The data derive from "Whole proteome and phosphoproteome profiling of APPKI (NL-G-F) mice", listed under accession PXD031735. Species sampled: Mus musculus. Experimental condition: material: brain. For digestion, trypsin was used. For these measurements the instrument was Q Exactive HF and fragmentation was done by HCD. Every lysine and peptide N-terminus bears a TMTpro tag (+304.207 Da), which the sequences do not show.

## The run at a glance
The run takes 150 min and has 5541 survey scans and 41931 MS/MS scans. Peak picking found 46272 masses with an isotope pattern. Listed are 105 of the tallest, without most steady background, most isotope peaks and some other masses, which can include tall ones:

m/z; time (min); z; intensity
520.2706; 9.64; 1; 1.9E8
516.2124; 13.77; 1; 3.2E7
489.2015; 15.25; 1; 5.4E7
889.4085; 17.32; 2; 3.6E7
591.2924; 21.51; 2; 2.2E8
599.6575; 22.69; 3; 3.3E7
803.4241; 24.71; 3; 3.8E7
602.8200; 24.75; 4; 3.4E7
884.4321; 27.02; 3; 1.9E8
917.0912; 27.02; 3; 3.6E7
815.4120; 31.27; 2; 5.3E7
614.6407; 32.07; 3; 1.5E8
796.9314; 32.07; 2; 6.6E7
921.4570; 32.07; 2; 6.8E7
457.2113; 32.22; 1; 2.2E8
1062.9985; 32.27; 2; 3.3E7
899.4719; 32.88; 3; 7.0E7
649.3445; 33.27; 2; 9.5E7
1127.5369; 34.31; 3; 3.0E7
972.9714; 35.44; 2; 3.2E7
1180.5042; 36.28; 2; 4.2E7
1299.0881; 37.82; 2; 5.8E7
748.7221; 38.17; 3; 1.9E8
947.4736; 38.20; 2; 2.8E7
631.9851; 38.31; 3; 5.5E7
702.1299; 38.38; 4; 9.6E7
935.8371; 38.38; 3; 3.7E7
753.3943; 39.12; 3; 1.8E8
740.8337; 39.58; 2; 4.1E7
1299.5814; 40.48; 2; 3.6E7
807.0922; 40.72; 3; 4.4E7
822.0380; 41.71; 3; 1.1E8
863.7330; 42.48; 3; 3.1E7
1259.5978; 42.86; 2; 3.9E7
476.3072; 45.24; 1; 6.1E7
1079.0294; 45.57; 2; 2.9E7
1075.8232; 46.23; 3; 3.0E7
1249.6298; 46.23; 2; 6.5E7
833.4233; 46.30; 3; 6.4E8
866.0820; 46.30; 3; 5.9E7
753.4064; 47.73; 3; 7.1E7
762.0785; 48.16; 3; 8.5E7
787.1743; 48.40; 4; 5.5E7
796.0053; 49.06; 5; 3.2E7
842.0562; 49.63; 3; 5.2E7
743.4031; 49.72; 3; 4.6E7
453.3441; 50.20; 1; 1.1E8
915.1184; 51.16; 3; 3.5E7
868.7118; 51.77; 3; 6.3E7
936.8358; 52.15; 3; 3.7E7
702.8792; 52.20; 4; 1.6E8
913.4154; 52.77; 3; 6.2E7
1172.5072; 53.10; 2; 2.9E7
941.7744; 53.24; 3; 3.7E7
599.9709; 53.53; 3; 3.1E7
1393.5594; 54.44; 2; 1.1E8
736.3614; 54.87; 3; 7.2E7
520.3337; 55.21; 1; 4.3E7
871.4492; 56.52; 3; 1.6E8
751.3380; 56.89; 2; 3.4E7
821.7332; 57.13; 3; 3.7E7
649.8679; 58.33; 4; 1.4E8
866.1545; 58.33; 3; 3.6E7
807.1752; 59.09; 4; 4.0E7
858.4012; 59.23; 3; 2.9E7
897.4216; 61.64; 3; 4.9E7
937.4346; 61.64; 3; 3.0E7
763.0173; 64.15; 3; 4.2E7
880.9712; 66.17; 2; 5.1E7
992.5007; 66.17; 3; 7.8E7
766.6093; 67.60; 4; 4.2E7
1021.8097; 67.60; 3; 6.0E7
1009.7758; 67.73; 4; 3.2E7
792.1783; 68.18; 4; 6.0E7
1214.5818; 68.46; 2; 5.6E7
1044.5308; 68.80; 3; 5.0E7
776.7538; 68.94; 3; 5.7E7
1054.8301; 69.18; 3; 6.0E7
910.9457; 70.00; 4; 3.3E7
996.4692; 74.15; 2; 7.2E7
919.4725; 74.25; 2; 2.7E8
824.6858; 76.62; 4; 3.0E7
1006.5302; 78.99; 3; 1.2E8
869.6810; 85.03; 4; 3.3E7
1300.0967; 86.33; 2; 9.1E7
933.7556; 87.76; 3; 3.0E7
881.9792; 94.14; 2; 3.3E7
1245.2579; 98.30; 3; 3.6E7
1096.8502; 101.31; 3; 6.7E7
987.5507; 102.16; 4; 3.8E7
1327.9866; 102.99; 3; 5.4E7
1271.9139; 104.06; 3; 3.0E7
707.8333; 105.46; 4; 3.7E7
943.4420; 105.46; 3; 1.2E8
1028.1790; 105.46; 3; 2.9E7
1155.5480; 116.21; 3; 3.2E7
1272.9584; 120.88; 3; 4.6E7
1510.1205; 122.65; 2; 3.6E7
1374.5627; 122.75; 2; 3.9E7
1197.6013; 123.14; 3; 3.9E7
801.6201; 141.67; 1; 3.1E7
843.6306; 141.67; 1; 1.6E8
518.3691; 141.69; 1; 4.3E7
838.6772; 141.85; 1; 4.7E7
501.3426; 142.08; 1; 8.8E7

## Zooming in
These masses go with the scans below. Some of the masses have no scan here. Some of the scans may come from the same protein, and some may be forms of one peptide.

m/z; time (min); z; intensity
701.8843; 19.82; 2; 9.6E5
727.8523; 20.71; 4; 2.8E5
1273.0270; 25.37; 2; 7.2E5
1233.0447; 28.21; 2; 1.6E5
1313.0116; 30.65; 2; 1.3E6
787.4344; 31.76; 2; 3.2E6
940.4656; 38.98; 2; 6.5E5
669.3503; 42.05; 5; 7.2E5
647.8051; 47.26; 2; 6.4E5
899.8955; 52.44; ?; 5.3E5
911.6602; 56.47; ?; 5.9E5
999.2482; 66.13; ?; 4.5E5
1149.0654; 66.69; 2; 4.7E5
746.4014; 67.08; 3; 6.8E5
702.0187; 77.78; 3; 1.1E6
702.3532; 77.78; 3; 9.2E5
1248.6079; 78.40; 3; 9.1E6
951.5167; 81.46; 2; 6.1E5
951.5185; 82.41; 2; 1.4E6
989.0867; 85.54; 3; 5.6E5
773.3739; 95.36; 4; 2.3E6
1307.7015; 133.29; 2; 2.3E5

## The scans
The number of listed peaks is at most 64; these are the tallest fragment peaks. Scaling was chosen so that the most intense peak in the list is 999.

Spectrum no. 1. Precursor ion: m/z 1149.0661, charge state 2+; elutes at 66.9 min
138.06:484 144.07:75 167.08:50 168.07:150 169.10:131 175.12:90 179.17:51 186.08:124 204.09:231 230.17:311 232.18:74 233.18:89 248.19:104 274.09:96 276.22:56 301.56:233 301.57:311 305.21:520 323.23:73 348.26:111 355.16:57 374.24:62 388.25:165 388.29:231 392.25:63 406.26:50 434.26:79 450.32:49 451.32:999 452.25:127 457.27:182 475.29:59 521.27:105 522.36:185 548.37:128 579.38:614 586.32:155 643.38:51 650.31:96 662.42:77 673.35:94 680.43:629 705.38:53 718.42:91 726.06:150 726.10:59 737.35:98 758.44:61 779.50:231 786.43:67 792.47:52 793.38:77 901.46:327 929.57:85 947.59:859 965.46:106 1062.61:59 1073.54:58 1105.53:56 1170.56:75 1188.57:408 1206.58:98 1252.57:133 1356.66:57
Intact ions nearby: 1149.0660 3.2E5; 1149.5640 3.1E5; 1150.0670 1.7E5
Marked peaks: 451.32 [y1]; 522.36 [y2]; 579.38 [y3]; 680.43 [y4]; 779.50 [y5]; 947.59 [y7]; 1062.61 [y8]; 452.25 [b1]; 662.42 [y4-H2O]; 929.57 [y7-H2O]; 521.27 [b2-H3PO4]; 650.31 [b3-H3PO4]; 737.35 [b4-H3PO4]; 965.46 [b6-H3PO4]; 1252.57 [b9-H3PO4]; 169.10 [internal PA]; 355.16 [internal ADPA]; 305.21 [intact tag]
Assignment: M[Oxidation]S[Phospho]ESLDTADPAVTGAK
How sure: 0.80
Alternatives: M[Oxidation]SES[Phospho]LDTADPAVTGAK (confidence 0.20)
The doubt is over which residue is modified.

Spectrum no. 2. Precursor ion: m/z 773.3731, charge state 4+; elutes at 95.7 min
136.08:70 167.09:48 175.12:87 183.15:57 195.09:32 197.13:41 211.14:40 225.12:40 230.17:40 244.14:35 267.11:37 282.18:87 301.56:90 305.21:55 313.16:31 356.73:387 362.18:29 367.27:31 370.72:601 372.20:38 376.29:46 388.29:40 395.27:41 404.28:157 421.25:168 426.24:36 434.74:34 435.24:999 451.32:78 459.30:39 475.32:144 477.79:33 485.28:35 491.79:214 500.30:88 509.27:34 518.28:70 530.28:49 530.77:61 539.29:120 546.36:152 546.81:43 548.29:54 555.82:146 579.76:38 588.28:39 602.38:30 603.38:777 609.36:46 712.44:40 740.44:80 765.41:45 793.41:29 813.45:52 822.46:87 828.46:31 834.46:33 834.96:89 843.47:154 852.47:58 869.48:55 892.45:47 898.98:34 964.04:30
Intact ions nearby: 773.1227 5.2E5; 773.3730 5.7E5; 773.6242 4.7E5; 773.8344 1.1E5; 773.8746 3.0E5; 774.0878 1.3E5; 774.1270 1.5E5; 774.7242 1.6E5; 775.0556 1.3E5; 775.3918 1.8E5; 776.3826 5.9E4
Marked peaks: no assignments
Assignment: none found

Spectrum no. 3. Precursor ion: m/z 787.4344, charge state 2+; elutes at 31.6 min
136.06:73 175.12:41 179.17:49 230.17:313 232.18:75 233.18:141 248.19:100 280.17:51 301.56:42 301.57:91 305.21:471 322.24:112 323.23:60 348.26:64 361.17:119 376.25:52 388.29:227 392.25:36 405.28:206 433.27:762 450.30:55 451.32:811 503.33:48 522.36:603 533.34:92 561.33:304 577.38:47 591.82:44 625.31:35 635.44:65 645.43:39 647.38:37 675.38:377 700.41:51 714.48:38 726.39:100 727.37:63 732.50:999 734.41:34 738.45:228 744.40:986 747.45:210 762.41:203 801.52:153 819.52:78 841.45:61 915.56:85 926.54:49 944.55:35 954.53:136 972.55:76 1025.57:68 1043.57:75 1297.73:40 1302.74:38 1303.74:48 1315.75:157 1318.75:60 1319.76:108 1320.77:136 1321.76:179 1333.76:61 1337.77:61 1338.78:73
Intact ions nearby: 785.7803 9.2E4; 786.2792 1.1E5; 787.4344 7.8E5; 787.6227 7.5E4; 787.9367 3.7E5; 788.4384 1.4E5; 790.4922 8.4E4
Marked peaks: 451.32 [y1]; 522.36 [y2]; 635.44 [y3]; 732.50 [y4]; 433.27 [b1]; 561.33 [b2]; 675.38 [b3]; 714.48 [y4-H2O]; 801.52 [y5-H3PO4]; 915.56 [y6-H3PO4]; 744.40 [b4-H3PO4]; 841.45 [b5-H3PO4]; 954.53 [b6-H3PO4]; 1025.57 [b7-H3PO4]; 405.28 [a1]; 533.34 [a2]; 647.38 [a3]; 738.45 [precursor-H3PO4²⁺]; 305.21 [intact tag]
Assignment: QQNS[Phospho]PLAK
How sure: 0.99
Alternatives: none close

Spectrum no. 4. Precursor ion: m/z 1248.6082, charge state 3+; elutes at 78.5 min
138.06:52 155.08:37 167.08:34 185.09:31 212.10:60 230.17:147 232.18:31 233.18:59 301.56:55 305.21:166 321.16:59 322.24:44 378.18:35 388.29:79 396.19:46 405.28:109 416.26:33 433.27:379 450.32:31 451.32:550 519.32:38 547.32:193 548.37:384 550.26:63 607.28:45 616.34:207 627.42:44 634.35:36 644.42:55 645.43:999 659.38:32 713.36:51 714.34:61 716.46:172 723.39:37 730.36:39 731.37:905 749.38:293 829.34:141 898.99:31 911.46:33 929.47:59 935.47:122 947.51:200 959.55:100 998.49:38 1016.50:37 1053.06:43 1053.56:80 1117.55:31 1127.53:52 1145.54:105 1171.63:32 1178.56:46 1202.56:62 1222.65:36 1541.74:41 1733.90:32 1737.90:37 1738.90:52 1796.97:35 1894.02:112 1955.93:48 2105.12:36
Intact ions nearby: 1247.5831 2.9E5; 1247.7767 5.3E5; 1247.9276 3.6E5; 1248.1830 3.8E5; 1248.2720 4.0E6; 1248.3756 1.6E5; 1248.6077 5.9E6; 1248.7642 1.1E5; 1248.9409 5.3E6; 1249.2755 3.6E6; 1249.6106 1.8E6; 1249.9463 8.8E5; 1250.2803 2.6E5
Marked peaks: 451.32 [y1]; 548.37 [y2]; 645.43 [y3]; 716.46 [y4]; 959.55 [y6]; 1171.63 [y8]; 1796.97 [y13]; 898.99 [y13²⁺]; 1894.02 [y14]; 947.51 [y14²⁺]; 2105.12 [y16]; 1053.06 [y16²⁺]; 433.27 [b1]; 547.32 [b2]; 829.34 [b4]; 627.42 [y3-H2O]; 616.34 [b3-H3PO4]; 731.37 [b4-H3PO4]; 929.47 [b6-H3PO4]; 1016.50 [b7-H3PO4]; 1145.54 [b8-H3PO4]; 1202.56 [b9-H3PO4]; 405.28 [a1]; 519.32 [a2]; 155.08 [internal GP]; 167.08 [internal PS-H2O]; 185.09 [internal PS]; 212.10 [internal PN]; 396.19 [internal PSPN]; 550.26 [internal PGPSPN]; 723.39 [internal PPSWVR]; 305.21 [intact tag]; 1053.56 [y16²⁺ iso1]
Assignment: QNS[Phospho]DPTSEGPGPSPNPPSWVRPDNEAPPK isolated at M+1
How sure: 0.40
Alternatives: QNSDPT[Phospho]SEGPGPSPNPPSWVRPDNEAPPK isolated at M+1 (confidence 0.30); QNSDPTS[Phospho]EGPGPSPNPPSWVRPDNEAPPK isolated at M+1 (confidence 0.20); QNSDPTSEGPGPS[Phospho]PNPPSWVRPDNEAPPK isolated at M+1 (confidence 0.05)
The doubt is over which residue is modified.

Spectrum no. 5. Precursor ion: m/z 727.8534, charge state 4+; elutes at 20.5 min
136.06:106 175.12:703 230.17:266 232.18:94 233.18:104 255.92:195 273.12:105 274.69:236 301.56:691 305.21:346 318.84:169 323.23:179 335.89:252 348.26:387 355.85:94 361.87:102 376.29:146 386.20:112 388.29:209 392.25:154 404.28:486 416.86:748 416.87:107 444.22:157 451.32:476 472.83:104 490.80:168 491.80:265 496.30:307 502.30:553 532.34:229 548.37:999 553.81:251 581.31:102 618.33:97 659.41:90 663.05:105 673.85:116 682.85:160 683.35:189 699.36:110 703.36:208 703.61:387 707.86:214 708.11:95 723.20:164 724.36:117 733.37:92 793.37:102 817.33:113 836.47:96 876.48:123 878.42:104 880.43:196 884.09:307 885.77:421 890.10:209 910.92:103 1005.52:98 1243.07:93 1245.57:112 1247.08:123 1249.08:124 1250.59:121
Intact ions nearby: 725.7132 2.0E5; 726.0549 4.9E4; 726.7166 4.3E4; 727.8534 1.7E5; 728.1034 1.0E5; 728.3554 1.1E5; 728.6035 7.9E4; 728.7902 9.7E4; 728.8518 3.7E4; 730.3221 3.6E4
Marked peaks: 451.32 [y1]; 548.37 [y2]; 274.69 [y2²⁺]; 496.30 [y6²⁺]; 553.81 [y7²⁺]; 618.33 [y8²⁺]; 682.85 [y9²⁺]; 404.28 [b1]; 532.34 [b2]; 876.48 [b5]; 1005.52 [b6]; 659.41 [y3-H2O]; 673.85 [y9-H2O²⁺]; 376.29 [a1]; 703.36 [precursor-H3PO4⁴⁺]; 444.22 [internal RASE]; 305.21 [intact tag]; 683.35 [y9²⁺ iso1]; 703.61 [precursor-H3PO4⁴⁺ iso1]
Assignment: VQSQEETRS[Phospho]DEEDRASEPK
How sure: 0.60
Alternatives: VQSQEET[Phospho]RSDEEDRASEPK (confidence 0.35)
The doubt is over which residue is modified.

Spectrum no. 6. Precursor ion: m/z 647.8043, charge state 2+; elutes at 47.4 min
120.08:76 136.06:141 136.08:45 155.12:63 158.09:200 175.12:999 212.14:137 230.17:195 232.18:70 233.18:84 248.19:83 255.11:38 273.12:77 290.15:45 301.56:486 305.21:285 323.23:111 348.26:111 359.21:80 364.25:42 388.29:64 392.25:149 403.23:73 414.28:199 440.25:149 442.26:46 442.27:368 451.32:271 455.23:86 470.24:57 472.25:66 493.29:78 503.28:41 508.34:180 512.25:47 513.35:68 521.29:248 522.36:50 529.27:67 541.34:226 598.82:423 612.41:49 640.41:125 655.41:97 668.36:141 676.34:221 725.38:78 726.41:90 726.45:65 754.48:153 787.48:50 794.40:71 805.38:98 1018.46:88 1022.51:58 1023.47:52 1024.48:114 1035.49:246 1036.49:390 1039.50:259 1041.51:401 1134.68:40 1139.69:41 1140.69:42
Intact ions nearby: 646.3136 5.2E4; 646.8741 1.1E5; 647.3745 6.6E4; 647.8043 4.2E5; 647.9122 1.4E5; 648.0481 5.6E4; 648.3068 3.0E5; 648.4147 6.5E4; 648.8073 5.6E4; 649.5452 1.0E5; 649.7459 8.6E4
Marked peaks: 175.12 [y1]; 290.15 [y2]; 403.23 [y3]; 392.25 [b1]; 521.29 [b2]; 668.36 [b3]; 725.38 [b4]; 158.09 [y1-NH3]; 273.12 [y2-NH3]; 472.25 [y4-H3PO4]; 529.27 [y5-H3PO4]; 676.34 [y6-H3PO4]; 805.38 [y7-H3PO4]; 503.28 [b2-H2O]; 794.40 [b5-H3PO4]; 1022.51 [b7-H3PO4]; 364.25 [a1]; 493.29 [a2]; 598.82 [precursor-H3PO4²⁺]; 120.08 [F immonium]; 305.21 [intact tag]
Assignment: SEFGS[Phospho]LDR
How sure: 0.99
Alternatives: none close

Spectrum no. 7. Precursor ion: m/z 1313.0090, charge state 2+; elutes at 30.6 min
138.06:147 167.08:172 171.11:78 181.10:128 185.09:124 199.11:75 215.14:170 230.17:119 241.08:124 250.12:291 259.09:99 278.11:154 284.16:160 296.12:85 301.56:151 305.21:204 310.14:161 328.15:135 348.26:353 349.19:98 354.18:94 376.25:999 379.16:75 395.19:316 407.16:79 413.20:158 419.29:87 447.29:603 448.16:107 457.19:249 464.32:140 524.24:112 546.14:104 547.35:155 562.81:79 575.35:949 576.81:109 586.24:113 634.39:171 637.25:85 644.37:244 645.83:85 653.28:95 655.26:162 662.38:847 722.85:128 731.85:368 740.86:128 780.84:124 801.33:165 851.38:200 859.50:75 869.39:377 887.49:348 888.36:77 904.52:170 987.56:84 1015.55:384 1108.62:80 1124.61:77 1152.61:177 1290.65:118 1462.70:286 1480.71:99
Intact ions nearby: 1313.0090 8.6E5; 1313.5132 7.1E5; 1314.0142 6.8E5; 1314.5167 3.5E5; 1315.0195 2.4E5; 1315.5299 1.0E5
Marked peaks: 215.14 [y2]; 376.25 [b1]; 447.29 [b2]; 575.35 [b3]; 662.38 [b4]; 887.49 [b6]; 1015.55 [b7]; 1152.61 [b8]; 284.16 [y3-H3PO4]; 413.20 [y4-H3PO4]; 869.39 [y8-H3PO4]; 644.37 [b4-H2O]; 780.84 [b12-H3PO4²⁺]; 348.26 [a1]; 419.29 [a2]; 547.35 [a3]; 634.39 [a4]; 859.50 [a6]; 987.56 [a7]; 1124.61 [a8]; 167.08 [internal SP-H2O]; 171.11 [internal PT-CO]; 181.10 [internal PT-H2O]; 185.09 [internal SP]; 199.11 [internal PT]; 241.08 [internal EE-H2O]; 259.09 [internal EE]; 310.14 [internal PTE-H2O]; 328.15 [internal PTE]; 354.18 [internal PQQ]; 457.19 [internal PTEE]; 586.24 [internal PTEEE]; 305.21 [intact tag]
Assignment: AAQSPQQHS[Phospho]S[Phospho]GDPTEEES[Phospho]PV
How sure: 0.45
Alternatives: AAQSPQQHSS[Phospho]GDPT[Phospho]EEES[Phospho]PV (confidence 0.25); AAQSPQQHS[Phospho]SGDPT[Phospho]EEES[Phospho]PV (confidence 0.25)
The doubt is over which residue is modified.

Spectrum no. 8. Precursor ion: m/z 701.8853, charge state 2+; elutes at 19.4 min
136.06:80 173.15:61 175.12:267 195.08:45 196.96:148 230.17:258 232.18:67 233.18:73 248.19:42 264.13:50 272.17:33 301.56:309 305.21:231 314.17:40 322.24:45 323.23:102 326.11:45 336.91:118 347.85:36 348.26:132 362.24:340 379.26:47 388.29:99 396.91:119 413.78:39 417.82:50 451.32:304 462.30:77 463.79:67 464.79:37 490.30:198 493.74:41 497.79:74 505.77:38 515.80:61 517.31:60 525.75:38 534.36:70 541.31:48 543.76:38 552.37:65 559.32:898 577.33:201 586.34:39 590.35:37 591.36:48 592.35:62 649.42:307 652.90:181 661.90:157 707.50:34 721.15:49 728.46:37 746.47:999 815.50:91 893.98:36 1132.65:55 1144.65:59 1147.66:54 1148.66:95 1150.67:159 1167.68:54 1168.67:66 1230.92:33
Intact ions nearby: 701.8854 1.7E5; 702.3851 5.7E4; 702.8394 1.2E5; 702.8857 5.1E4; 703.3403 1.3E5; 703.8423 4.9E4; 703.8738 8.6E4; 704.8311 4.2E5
Marked peaks: 451.32 [y1]; 552.37 [y2]; 649.42 [y3]; 746.47 [y4]; 362.24 [b1]; 490.30 [b2]; 534.36 [y2-H2O]; 728.46 [y4-H2O]; 815.50 [y5-H3PO4]; 559.32 [b3-H3PO4]; 462.30 [a2]; 652.90 [precursor-H3PO4²⁺]; 305.21 [intact tag]
Assignment: GQS[Phospho]PPTK
How sure: 0.99
Alternatives: none close

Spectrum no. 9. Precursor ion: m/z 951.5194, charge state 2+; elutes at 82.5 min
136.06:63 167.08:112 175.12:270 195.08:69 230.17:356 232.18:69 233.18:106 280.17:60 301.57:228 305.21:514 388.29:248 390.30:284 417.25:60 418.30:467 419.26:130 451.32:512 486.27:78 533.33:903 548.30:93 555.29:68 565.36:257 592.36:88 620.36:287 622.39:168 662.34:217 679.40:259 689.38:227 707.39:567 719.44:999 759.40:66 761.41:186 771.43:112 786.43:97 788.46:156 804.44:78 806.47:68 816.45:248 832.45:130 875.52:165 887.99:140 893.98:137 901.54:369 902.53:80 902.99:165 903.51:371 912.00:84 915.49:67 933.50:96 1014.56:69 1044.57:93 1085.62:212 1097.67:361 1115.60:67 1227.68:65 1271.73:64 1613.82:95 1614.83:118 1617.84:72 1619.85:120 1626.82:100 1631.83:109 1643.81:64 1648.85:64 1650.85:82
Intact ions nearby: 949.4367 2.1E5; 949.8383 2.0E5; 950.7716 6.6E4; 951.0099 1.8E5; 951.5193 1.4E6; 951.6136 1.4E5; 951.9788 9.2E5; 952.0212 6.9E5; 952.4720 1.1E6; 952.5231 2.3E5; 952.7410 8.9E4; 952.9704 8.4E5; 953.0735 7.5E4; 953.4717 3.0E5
Marked peaks: 451.32 [y1]; 565.36 [y2]; 622.39 [y3]; 719.44 [y4]; 418.30 [b1]; 533.33 [b2]; 620.36 [b3]; 707.39 [b4]; 804.44 [b5]; 903.51 [b6]; 788.46 [y5-H3PO4]; 901.54 [y6-H3PO4]; 1097.67 [y8-H3PO4]; 1271.73 [y10-H3PO4]; 689.38 [b4-H2O]; 786.43 [b5-H2O]; 1085.62 [b8-H3PO4]; 390.30 [a1]; 592.36 [a3]; 679.40 [a4]; 875.52 [a6]; 902.53 [precursor-H3PO4²⁺]; 305.21 [intact tag]
Assignment: LDSSPVLS[Phospho]PGNK
How sure: 0.99
Alternatives: none close

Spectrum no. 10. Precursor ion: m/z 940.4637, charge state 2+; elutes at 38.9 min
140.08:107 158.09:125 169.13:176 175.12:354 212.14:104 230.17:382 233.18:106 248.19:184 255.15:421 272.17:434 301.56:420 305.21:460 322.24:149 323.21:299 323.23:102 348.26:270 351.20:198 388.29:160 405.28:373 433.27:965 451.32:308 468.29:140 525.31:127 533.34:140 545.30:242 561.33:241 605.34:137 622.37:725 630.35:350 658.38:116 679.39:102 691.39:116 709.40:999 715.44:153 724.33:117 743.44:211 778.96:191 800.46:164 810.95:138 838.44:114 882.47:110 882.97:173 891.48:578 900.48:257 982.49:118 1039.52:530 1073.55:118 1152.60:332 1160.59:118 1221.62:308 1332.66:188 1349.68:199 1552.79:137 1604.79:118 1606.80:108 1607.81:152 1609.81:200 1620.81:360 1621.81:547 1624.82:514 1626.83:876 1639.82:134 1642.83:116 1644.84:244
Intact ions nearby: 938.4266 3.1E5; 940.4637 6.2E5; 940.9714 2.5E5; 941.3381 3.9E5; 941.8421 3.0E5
Marked peaks: 175.12 [y1]; 272.17 [y2]; 468.29 [y4]; 525.31 [y5]; 622.37 [y6]; 709.40 [y7]; 838.44 [y8]; 982.49 [y10]; 1039.52 [y11]; 1152.60 [y12]; 724.33 [y14²⁺]; 433.27 [b1]; 561.33 [b2]; 158.09 [y1-NH3]; 255.15 [y2-NH3]; 605.34 [y6-NH3]; 691.39 [y7-H2O]; 1221.62 [y13-H3PO4]; 1349.68 [y14-H3PO4]; 630.35 [b3-H3PO4]; 743.44 [b4-H3PO4]; 800.46 [b5-H3PO4]; 1073.55 [b8-H3PO4]; 1160.59 [b9-H3PO4]; 405.28 [a1]; 533.34 [a2]; 891.48 [precursor-H3PO4²⁺]; 351.20 [internal PGPV]; 305.21 [intact tag]
Assignment: QQS[Phospho]LGGSESPGPVPR
How sure: 0.99
Alternatives: none close

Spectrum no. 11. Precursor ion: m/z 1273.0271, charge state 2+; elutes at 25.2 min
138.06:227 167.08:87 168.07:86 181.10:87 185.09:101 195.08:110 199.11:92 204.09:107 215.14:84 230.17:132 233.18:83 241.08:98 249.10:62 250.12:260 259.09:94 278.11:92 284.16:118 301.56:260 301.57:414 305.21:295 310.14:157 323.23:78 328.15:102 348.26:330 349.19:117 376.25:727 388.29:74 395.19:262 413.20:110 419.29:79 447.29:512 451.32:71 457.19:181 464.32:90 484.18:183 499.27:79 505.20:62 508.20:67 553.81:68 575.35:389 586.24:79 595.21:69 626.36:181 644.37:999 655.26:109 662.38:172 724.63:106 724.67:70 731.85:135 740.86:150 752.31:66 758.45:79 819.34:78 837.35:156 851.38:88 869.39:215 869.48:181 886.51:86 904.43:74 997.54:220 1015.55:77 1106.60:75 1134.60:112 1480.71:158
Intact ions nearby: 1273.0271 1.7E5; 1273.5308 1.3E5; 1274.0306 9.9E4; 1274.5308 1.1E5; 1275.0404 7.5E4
Marked peaks: 215.14 [y2]; 376.25 [b1]; 447.29 [b2]; 575.35 [b3]; 284.16 [y3-H3PO4]; 413.20 [y4-H3PO4]; 869.39 [y8-H3PO4]; 644.37 [b4-H3PO4]; 869.48 [b6-H3PO4]; 997.54 [b7-H3PO4]; 1134.60 [b8-H3PO4]; 1480.71 [b12-H3PO4]; 740.86 [b12-H3PO4²⁺]; 904.43 [b15-H3PO4²⁺]; 348.26 [a1]; 419.29 [a2]; 181.10 [internal PT-H2O]; 199.11 [internal PT]; 241.08 [internal EE-H2O]; 259.09 [internal EE]; 310.14 [internal PTE-H2O]; 328.15 [internal PTE]; 457.19 [internal PTEE]; 586.24 [internal PTEEE]; 305.21 [intact tag]
Assignment: AAQS[Phospho]PQQHSSGDPTEEES[Phospho]PV
How sure: 0.70
Alternatives: AAQSPQQHS[Phospho]SGDPTEEES[Phospho]PV (confidence 0.20); AAQSPQQHSS[Phospho]GDPTEEES[Phospho]PV (confidence 0.10)
The doubt is over which residue is modified.

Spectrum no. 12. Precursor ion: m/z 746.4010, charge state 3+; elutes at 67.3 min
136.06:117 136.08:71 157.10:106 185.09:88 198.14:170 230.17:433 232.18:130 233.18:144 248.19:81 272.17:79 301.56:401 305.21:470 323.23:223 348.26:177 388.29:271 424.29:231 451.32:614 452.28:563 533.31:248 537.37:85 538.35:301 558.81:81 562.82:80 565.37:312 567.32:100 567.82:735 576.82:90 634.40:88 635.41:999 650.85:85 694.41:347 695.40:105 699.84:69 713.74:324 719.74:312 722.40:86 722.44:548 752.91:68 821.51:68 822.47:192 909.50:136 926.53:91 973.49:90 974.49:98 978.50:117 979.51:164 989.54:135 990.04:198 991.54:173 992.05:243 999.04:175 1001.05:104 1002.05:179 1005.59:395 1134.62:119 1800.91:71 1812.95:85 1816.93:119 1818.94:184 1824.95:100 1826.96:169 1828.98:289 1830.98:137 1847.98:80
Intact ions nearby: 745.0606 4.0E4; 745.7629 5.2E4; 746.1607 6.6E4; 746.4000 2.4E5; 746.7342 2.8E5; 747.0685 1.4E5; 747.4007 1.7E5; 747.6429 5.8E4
Marked peaks: 451.32 [y1]; 538.35 [y2]; 635.41 [y3]; 722.44 [y4]; 821.51 [y5]; 1005.59 [y7]; 452.28 [b1]; 565.37 [b2]; 694.41 [b3]; 822.47 [b4]; 909.50 [b5]; 533.31 [b6²⁺]; 1134.62 [b7-H3PO4]; 567.82 [b7-H3PO4²⁺]; 699.84 [b9-H2O²⁺]; 752.91 [b11-H3PO4²⁺]; 424.29 [a1]; 537.37 [a2]; 713.74 [precursor-H3PO4³⁺]; 157.10 [internal PS-CO]; 185.09 [internal PS]; 305.21 [intact tag]
Assignment: FLEQSRS[Phospho]PSVSPSK
How sure: 0.99
Alternatives: none close

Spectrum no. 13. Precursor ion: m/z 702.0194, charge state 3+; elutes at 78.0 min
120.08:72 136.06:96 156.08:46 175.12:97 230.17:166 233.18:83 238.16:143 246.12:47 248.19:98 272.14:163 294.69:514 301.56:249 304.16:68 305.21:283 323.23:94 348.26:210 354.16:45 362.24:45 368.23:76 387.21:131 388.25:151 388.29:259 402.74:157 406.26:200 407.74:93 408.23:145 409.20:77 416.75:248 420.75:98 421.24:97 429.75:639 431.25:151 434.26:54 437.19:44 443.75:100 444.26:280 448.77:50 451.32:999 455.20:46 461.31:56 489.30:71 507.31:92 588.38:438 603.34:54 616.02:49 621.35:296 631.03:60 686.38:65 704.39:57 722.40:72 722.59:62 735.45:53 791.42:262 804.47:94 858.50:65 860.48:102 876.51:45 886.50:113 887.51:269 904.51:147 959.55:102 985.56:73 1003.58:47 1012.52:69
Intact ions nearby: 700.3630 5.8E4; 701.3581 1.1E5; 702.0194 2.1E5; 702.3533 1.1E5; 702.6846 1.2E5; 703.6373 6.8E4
Marked peaks: 451.32 [y1]; 588.38 [y2]; 294.69 [y2²⁺]; 735.45 [y3]; 368.23 [y3²⁺]; 406.26 [b1]; 507.31 [b2]; 621.35 [b3]; 722.40 [b4]; 804.47 [y4-H3PO4]; 402.74 [y4-H3PO4²⁺]; 489.30 [b2-H2O]; 603.34 [b3-H2O]; 704.39 [b4-H2O]; 791.42 [b5-H3PO4]; 904.51 [b6-H3PO4]; 1003.58 [b7-H3PO4]; 120.08 [F immonium]; 305.21 [intact tag]
Assignment: TTNTS[Phospho]LVTS[Phospho]FHK
How sure: 0.85
Alternatives: TTNTSLVT[Phospho]S[Phospho]FHK (confidence 0.10)
The doubt is over which residue is modified.

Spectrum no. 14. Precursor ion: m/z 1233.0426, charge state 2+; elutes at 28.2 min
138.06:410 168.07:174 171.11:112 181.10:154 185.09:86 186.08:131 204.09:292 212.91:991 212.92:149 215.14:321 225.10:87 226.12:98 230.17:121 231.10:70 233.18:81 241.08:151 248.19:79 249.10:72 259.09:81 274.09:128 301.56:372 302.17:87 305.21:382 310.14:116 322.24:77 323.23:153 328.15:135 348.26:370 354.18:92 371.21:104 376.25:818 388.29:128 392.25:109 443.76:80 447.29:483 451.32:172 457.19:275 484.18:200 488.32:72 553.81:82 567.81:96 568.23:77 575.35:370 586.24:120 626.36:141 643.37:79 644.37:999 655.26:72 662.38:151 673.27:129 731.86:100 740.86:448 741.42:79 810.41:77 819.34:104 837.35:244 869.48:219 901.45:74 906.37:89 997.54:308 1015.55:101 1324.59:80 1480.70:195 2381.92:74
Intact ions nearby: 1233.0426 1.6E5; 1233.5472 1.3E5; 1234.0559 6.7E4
Marked peaks: 215.14 [y2]; 302.17 [y3]; 376.25 [b1]; 447.29 [b2]; 575.35 [b3]; 644.37 [b4-H3PO4]; 741.42 [b5-H3PO4]; 869.48 [b6-H3PO4]; 997.54 [b7-H3PO4]; 1480.70 [b12-H3PO4]; 740.86 [b12-H3PO4²⁺]; 348.26 [a1]; 310.14 [internal PTE-H2O]; 328.15 [internal PTE]; 354.18 [internal PQQ]; 457.19 [internal PTEE]; 586.24 [internal PTEEE]; 673.27 [internal PTEEES]; 305.21 [intact tag]
Assignment: AAQS[Phospho]PQQHSSGDPTEEESPV
How sure: 0.65
Alternatives: AAQSPQQHS[Phospho]SGDPTEEESPV (confidence 0.20); AAQSPQQHSS[Phospho]GDPTEEESPV (confidence 0.10)
The doubt is over which residue is modified.

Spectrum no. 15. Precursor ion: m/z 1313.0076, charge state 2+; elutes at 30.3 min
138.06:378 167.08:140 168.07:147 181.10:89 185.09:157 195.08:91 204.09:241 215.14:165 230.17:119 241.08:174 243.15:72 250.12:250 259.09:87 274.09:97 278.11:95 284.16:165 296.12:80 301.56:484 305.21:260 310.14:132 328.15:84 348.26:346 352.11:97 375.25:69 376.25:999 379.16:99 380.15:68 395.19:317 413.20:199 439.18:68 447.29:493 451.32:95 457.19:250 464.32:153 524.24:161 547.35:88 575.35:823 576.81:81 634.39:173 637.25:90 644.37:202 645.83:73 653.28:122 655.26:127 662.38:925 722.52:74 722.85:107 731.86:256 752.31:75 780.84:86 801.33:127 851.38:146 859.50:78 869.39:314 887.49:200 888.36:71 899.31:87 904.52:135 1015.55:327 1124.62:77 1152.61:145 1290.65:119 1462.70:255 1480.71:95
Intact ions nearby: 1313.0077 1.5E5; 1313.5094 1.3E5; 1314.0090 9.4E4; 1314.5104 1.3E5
Marked peaks: 215.14 [y2]; 376.25 [b1]; 447.29 [b2]; 575.35 [b3]; 662.38 [b4]; 887.49 [b6]; 1015.55 [b7]; 1152.61 [b8]; 284.16 [y3-H3PO4]; 413.20 [y4-H3PO4]; 869.39 [y8-H3PO4]; 644.37 [b4-H2O]; 780.84 [b12-H3PO4²⁺]; 348.26 [a1]; 547.35 [a3]; 634.39 [a4]; 859.50 [a6]; 1124.62 [a8]; 167.08 [internal SP-H2O]; 185.09 [internal SP]; 241.08 [internal EE-H2O]; 259.09 [internal EE]; 310.14 [internal PTE-H2O]; 328.15 [internal PTE]; 457.19 [internal PTEE]; 305.21 [intact tag]
Assignment: AAQSPQQHS[Phospho]S[Phospho]GDPTEEES[Phospho]PV
How sure: 0.80
Alternatives: AAQSPQQHSS[Phospho]GDPT[Phospho]EEES[Phospho]PV (confidence 0.05); AAQSPQQHS[Phospho]SGDPT[Phospho]EEES[Phospho]PV (confidence 0.05)
The doubt is over which residue is modified.

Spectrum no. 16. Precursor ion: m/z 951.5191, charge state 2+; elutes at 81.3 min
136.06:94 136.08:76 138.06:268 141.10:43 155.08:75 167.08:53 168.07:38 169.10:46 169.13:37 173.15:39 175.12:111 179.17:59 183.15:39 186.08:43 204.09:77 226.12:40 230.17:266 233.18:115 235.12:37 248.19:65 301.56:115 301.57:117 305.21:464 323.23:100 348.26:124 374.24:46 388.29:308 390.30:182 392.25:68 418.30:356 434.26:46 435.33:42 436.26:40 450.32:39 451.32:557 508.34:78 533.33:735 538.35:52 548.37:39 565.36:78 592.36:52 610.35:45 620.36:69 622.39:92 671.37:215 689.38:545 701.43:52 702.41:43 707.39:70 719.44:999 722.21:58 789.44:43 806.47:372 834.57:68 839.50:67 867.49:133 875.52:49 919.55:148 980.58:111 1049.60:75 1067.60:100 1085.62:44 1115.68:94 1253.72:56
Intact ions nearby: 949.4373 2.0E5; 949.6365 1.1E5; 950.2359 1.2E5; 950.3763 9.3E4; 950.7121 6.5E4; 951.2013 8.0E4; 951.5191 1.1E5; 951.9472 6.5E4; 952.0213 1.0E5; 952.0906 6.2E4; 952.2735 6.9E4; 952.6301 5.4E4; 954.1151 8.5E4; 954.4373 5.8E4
Same precursor as scan 9. A modification may sit on another residue here, which would move the fragments between the two sites. Shared peaks include scan 9's b1, b2, b3, y1, y2, y3 and y4.
Marked peaks: 451.32 [y1]; 565.36 [y2]; 622.39 [y3]; 719.44 [y4]; 806.47 [y5]; 919.55 [y6]; 1115.68 [y8]; 418.30 [b1]; 533.33 [b2]; 620.36 [b3]; 701.43 [y4-H2O]; 702.41 [y4-NH3]; 789.44 [y5-NH3]; 689.38 [b4-H3PO4]; 1085.62 [b8-H3PO4]; 390.30 [a1]; 592.36 [a3]; 155.08 [internal PG]; 305.21 [intact tag]
Assignment: LDSS[Phospho]PVLSPGNK
How sure: 0.99
Alternatives: none close

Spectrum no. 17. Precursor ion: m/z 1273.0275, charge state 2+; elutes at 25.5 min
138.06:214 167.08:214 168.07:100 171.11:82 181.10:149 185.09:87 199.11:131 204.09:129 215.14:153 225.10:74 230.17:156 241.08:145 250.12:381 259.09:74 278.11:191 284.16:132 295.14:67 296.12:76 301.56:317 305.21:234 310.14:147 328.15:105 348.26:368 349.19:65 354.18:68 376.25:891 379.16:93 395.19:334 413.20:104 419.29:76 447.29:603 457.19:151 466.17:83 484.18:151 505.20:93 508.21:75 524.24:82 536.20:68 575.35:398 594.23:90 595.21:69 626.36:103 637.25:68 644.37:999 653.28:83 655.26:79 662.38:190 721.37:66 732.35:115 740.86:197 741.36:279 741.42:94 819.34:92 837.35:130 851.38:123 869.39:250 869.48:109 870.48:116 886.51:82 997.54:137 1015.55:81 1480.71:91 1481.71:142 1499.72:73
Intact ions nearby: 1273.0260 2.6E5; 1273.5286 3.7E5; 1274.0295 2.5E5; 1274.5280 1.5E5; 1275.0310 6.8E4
Marked peaks: 215.14 [y2]; 376.25 [b1]; 447.29 [b2]; 575.35 [b3]; 662.38 [b4]; 1015.55 [b7]; 284.16 [y3-H3PO4]; 413.20 [y4-H3PO4]; 869.39 [y8-H3PO4]; 644.37 [b4-H2O]; 741.42 [b5-H2O]; 869.48 [b6-H2O]; 997.54 [b7-H2O]; 1480.71 [b12-H3PO4]; 740.86 [b12-H3PO4²⁺]; 348.26 [a1]; 419.29 [a2]; 167.08 [internal SP-H2O]; 171.11 [internal PT-CO]; 181.10 [internal PT-H2O]; 185.09 [internal SP]; 199.11 [internal PT]; 241.08 [internal EE-H2O]; 259.09 [internal EE]; 310.14 [internal PTE-H2O]; 328.15 [internal PTE]; 354.18 [internal PQQ]; 457.19 [internal PTEE]; 305.21 [intact tag]; 741.36 [b12-H3PO4²⁺ iso1]; 870.48 [b6-H2O iso1]; 1481.71 [b12-H3PO4 iso1]
Assignment: AAQSPQQHS[Phospho]SGDPTEEES[Phospho]PV
How sure: 0.55
Alternatives: AAQSPQQHSS[Phospho]GDPTEEES[Phospho]PV (confidence 0.25); AAQS[Phospho]PQQHSSGDPTEEES[Phospho]PV (confidence 0.05); something unlisted (confidence 0.15)
The doubt is over which residue is modified.

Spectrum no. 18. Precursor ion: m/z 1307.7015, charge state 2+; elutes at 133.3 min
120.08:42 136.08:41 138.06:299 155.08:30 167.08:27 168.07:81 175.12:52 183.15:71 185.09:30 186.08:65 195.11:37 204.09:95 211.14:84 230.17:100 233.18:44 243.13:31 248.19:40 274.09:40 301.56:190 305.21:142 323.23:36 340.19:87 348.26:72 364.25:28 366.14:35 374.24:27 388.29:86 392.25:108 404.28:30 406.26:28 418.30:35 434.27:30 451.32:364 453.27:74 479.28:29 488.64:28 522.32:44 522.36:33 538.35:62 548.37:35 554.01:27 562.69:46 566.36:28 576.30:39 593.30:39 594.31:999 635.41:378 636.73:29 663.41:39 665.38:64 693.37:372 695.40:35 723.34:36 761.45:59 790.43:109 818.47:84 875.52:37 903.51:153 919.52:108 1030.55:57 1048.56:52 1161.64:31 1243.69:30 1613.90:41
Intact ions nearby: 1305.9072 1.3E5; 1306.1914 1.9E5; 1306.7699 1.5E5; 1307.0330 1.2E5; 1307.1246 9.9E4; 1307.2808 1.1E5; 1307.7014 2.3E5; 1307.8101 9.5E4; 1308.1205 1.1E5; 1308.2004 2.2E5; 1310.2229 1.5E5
Marked peaks: 451.32 [y1]; 538.35 [y2]; 635.41 [y3]; 392.25 [b1]; 479.28 [b2]; 594.31 [b3]; 693.37 [b4]; 790.43 [b5]; 903.51 [b6]; 761.45 [y5-H3PO4]; 818.47 [y6-H3PO4]; 919.52 [y7-H3PO4]; 1048.56 [y8-H3PO4]; 1161.64 [y9-H3PO4]; 1613.90 [y13-H3PO4]; 576.30 [b3-H2O]; 364.25 [a1]; 665.38 [a4]; 875.52 [a6]; 167.08 [internal PS-H2O]; 183.15 [internal PL-CO]; 185.09 [internal PS]; 211.14 [internal PL]; 243.13 [internal LE]; 340.19 [internal PLE]; 453.27 [internal LPLE]; 566.36 [internal PLELL]; 663.41 [internal PLPLEL]; 695.40 [internal PLELLE]; 305.21 [intact tag]
Assignment: SSDVPLPLELLETGGS[Phospho]PSK
How sure: 0.99
Alternatives: none close

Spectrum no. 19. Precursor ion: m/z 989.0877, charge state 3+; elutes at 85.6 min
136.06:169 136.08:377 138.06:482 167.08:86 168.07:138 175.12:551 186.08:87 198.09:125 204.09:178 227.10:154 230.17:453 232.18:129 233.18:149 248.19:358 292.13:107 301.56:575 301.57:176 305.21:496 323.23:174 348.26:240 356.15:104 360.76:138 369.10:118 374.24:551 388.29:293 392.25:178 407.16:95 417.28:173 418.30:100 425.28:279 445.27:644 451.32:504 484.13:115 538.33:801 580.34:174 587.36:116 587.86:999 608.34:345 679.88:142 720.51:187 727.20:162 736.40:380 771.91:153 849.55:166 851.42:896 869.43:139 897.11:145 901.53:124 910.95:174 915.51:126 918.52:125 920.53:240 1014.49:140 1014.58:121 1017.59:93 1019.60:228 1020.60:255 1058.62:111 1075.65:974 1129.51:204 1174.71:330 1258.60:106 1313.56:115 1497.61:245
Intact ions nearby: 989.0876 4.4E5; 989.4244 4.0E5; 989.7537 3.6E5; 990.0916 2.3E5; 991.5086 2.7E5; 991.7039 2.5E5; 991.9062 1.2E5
Marked peaks: 175.12 [y1]; 720.51 [y3]; 360.76 [y3²⁺]; 849.55 [y4]; 425.28 [y4²⁺]; 1075.65 [y6]; 538.33 [y6²⁺]; 1174.71 [y7]; 587.86 [y7²⁺]; 1058.62 [y6-NH3]; 679.88 [y9-H3PO4²⁺]; 445.27 [b2-H3PO4]; 608.34 [b3-H3PO4]; 736.40 [b4-H3PO4]; 851.42 [b5-H3PO4]; 1014.49 [b6-H3PO4]; 1129.51 [b7-H3PO4]; 227.10 [internal PE]; 292.13 [internal YQ]; 356.15 [internal PEE]; 407.16 [internal YQD]; 901.53 [internal PEELK]; 136.08 [Y immonium]; 305.21 [intact tag]
Assignment: S[Phospho]AYQDYDS[Phospho]DS[Phospho]DVPEELKR
How sure: 0.90
Alternatives: none close

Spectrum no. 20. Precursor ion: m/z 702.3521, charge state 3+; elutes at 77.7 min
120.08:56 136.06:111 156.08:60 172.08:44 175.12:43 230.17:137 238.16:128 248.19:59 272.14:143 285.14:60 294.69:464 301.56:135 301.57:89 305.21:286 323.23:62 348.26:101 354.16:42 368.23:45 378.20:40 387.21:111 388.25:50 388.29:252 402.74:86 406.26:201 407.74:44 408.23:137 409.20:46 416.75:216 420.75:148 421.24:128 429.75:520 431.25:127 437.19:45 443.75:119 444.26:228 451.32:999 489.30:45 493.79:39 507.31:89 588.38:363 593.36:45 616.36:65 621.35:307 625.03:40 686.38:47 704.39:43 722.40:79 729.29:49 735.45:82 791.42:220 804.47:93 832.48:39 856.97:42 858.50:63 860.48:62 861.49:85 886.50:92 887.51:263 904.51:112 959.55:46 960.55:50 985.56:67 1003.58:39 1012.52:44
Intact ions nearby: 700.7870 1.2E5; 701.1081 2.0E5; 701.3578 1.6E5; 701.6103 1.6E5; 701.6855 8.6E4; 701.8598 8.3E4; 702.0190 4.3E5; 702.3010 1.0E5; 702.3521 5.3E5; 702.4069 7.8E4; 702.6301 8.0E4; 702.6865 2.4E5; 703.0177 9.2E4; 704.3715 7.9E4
Marked peaks: 451.32 [y1]; 588.38 [y2]; 294.69 [y2²⁺]; 735.45 [y3]; 368.23 [y3²⁺]; 406.26 [b1]; 507.31 [b2]; 621.35 [b3]; 722.40 [b4]; 804.47 [y4-H3PO4]; 402.74 [y4-H3PO4²⁺]; 489.30 [b2-H2O]; 704.39 [b4-H2O]; 791.42 [b5-H3PO4]; 904.51 [b6-H3PO4]; 1003.58 [b7-H3PO4]; 593.36 [a3]; 285.14 [internal FH]; 120.08 [F immonium]; 305.21 [intact tag]
Assignment: TTNTS[Phospho]LVTS[Phospho]FHK isolated at M+1
How sure: 0.55
Alternatives: TTNTSLVT[Phospho]S[Phospho]FHK isolated at M+1 (confidence 0.15); something unlisted (confidence 0.30)
The doubt is over which residue is modified.

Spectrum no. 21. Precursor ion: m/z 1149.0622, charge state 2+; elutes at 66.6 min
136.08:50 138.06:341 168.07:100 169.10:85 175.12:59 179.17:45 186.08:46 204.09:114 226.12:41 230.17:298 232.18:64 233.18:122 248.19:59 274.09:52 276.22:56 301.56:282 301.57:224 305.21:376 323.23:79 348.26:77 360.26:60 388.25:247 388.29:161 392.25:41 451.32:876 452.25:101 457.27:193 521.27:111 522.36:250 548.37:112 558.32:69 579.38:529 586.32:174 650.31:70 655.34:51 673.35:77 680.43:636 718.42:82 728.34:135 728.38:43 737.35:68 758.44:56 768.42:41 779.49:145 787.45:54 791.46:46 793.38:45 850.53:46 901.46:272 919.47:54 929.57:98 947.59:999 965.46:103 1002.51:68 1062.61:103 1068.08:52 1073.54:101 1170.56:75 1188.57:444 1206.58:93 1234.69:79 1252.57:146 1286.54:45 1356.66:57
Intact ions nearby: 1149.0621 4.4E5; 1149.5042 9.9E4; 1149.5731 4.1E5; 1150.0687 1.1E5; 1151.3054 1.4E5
Marked peaks: 451.32 [y1]; 522.36 [y2]; 579.38 [y3]; 680.43 [y4]; 779.49 [y5]; 850.53 [y6]; 947.59 [y7]; 1062.61 [y8]; 1234.69 [y10]; 452.25 [b1]; 929.57 [y7-H2O]; 558.32 [y9-H2O²⁺]; 521.27 [b2-H3PO4]; 650.31 [b3-H3PO4]; 737.35 [b4-H3PO4]; 965.46 [b6-H3PO4]; 1252.57 [b9-H3PO4]; 1286.54 [b9-CH4SO]; 169.10 [internal PA]; 305.21 [intact tag]
Assignment: M[Oxidation]S[Phospho]ESLDTADPAVTGAK
How sure: 0.85
Alternatives: M[Oxidation]SES[Phospho]LDTADPAVTGAK (confidence 0.15)
The doubt is over which residue is modified.

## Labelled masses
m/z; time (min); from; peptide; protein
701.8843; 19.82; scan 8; GQS[Phospho]PPTK; Mink1
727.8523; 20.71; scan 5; VQSQEETRS[Phospho]DEEDRASEPK (site uncertain); Zc3h18
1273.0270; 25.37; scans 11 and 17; AAQS[Phospho]PQQHSSGDPTEEES[Phospho]PV (site uncertain); Slc16a1
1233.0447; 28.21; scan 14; AAQS[Phospho]PQQHSSGDPTEEESPV (site uncertain); Slc16a1
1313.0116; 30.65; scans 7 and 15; AAQSPQQHS[Phospho]S[Phospho]GDPTEEES[Phospho]PV (site uncertain); Slc16a1
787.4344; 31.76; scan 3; QQNS[Phospho]PLAK; Mink1
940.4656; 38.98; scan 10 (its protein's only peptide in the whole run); QQS[Phospho]LGGSESPGPVPR; Fhip1b (rests on one peptide)
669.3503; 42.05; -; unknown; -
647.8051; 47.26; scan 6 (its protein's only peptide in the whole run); SEFGS[Phospho]LDR; Mia3 (rests on one peptide)
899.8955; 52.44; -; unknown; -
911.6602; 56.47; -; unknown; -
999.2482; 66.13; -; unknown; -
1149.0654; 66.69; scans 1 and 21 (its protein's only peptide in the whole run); M[Oxidation]S[Phospho]ESLDTADPAVTGAK (site uncertain); Rab3a (rests on one peptide)
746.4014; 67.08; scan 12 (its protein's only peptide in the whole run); FLEQSRS[Phospho]PSVSPSK; Vps50 (rests on one peptide)
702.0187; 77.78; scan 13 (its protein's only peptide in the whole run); TTNTS[Phospho]LVTS[Phospho]FHK (site uncertain); Rb1cc1 (rests on one peptide)
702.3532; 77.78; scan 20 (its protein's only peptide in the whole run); TTNTS[Phospho]LVTS[Phospho]FHK isolated at M+1 (uncertain); Rb1cc1, if the peptide is right (rests on one peptide)
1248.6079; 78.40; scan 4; QNS[Phospho]DPTSEGPGPSPNPPSWVRPDNEAPPK isolated at M+1 (site uncertain); Mink1
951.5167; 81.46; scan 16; LDSS[Phospho]PVLSPGNK; Mink1
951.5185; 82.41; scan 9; LDSSPVLS[Phospho]PGNK; Mink1
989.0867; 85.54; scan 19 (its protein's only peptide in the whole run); S[Phospho]AYQDYDS[Phospho]DS[Phospho]DVPEELKR; Vps50 (rests on one peptide)
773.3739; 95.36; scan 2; unknown; -
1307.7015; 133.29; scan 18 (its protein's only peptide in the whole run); SSDVPLPLELLETGGS[Phospho]PSK; Nek1 (rests on one peptide)

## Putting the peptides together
- Scans 3, 4, 8, 9 and 16: 4 peptides of Misshapen-like kinase 1 (Mink1, Q9JM52). These scans cover residues 534-541, 642-670, 743-754 and 901-907 of its 1308 residues.
- Scans 12 and 19: 2 peptides of Syndetin (Vps50, Q8CI71). These scans cover residues 488-501 and 552-569 of its 964 residues.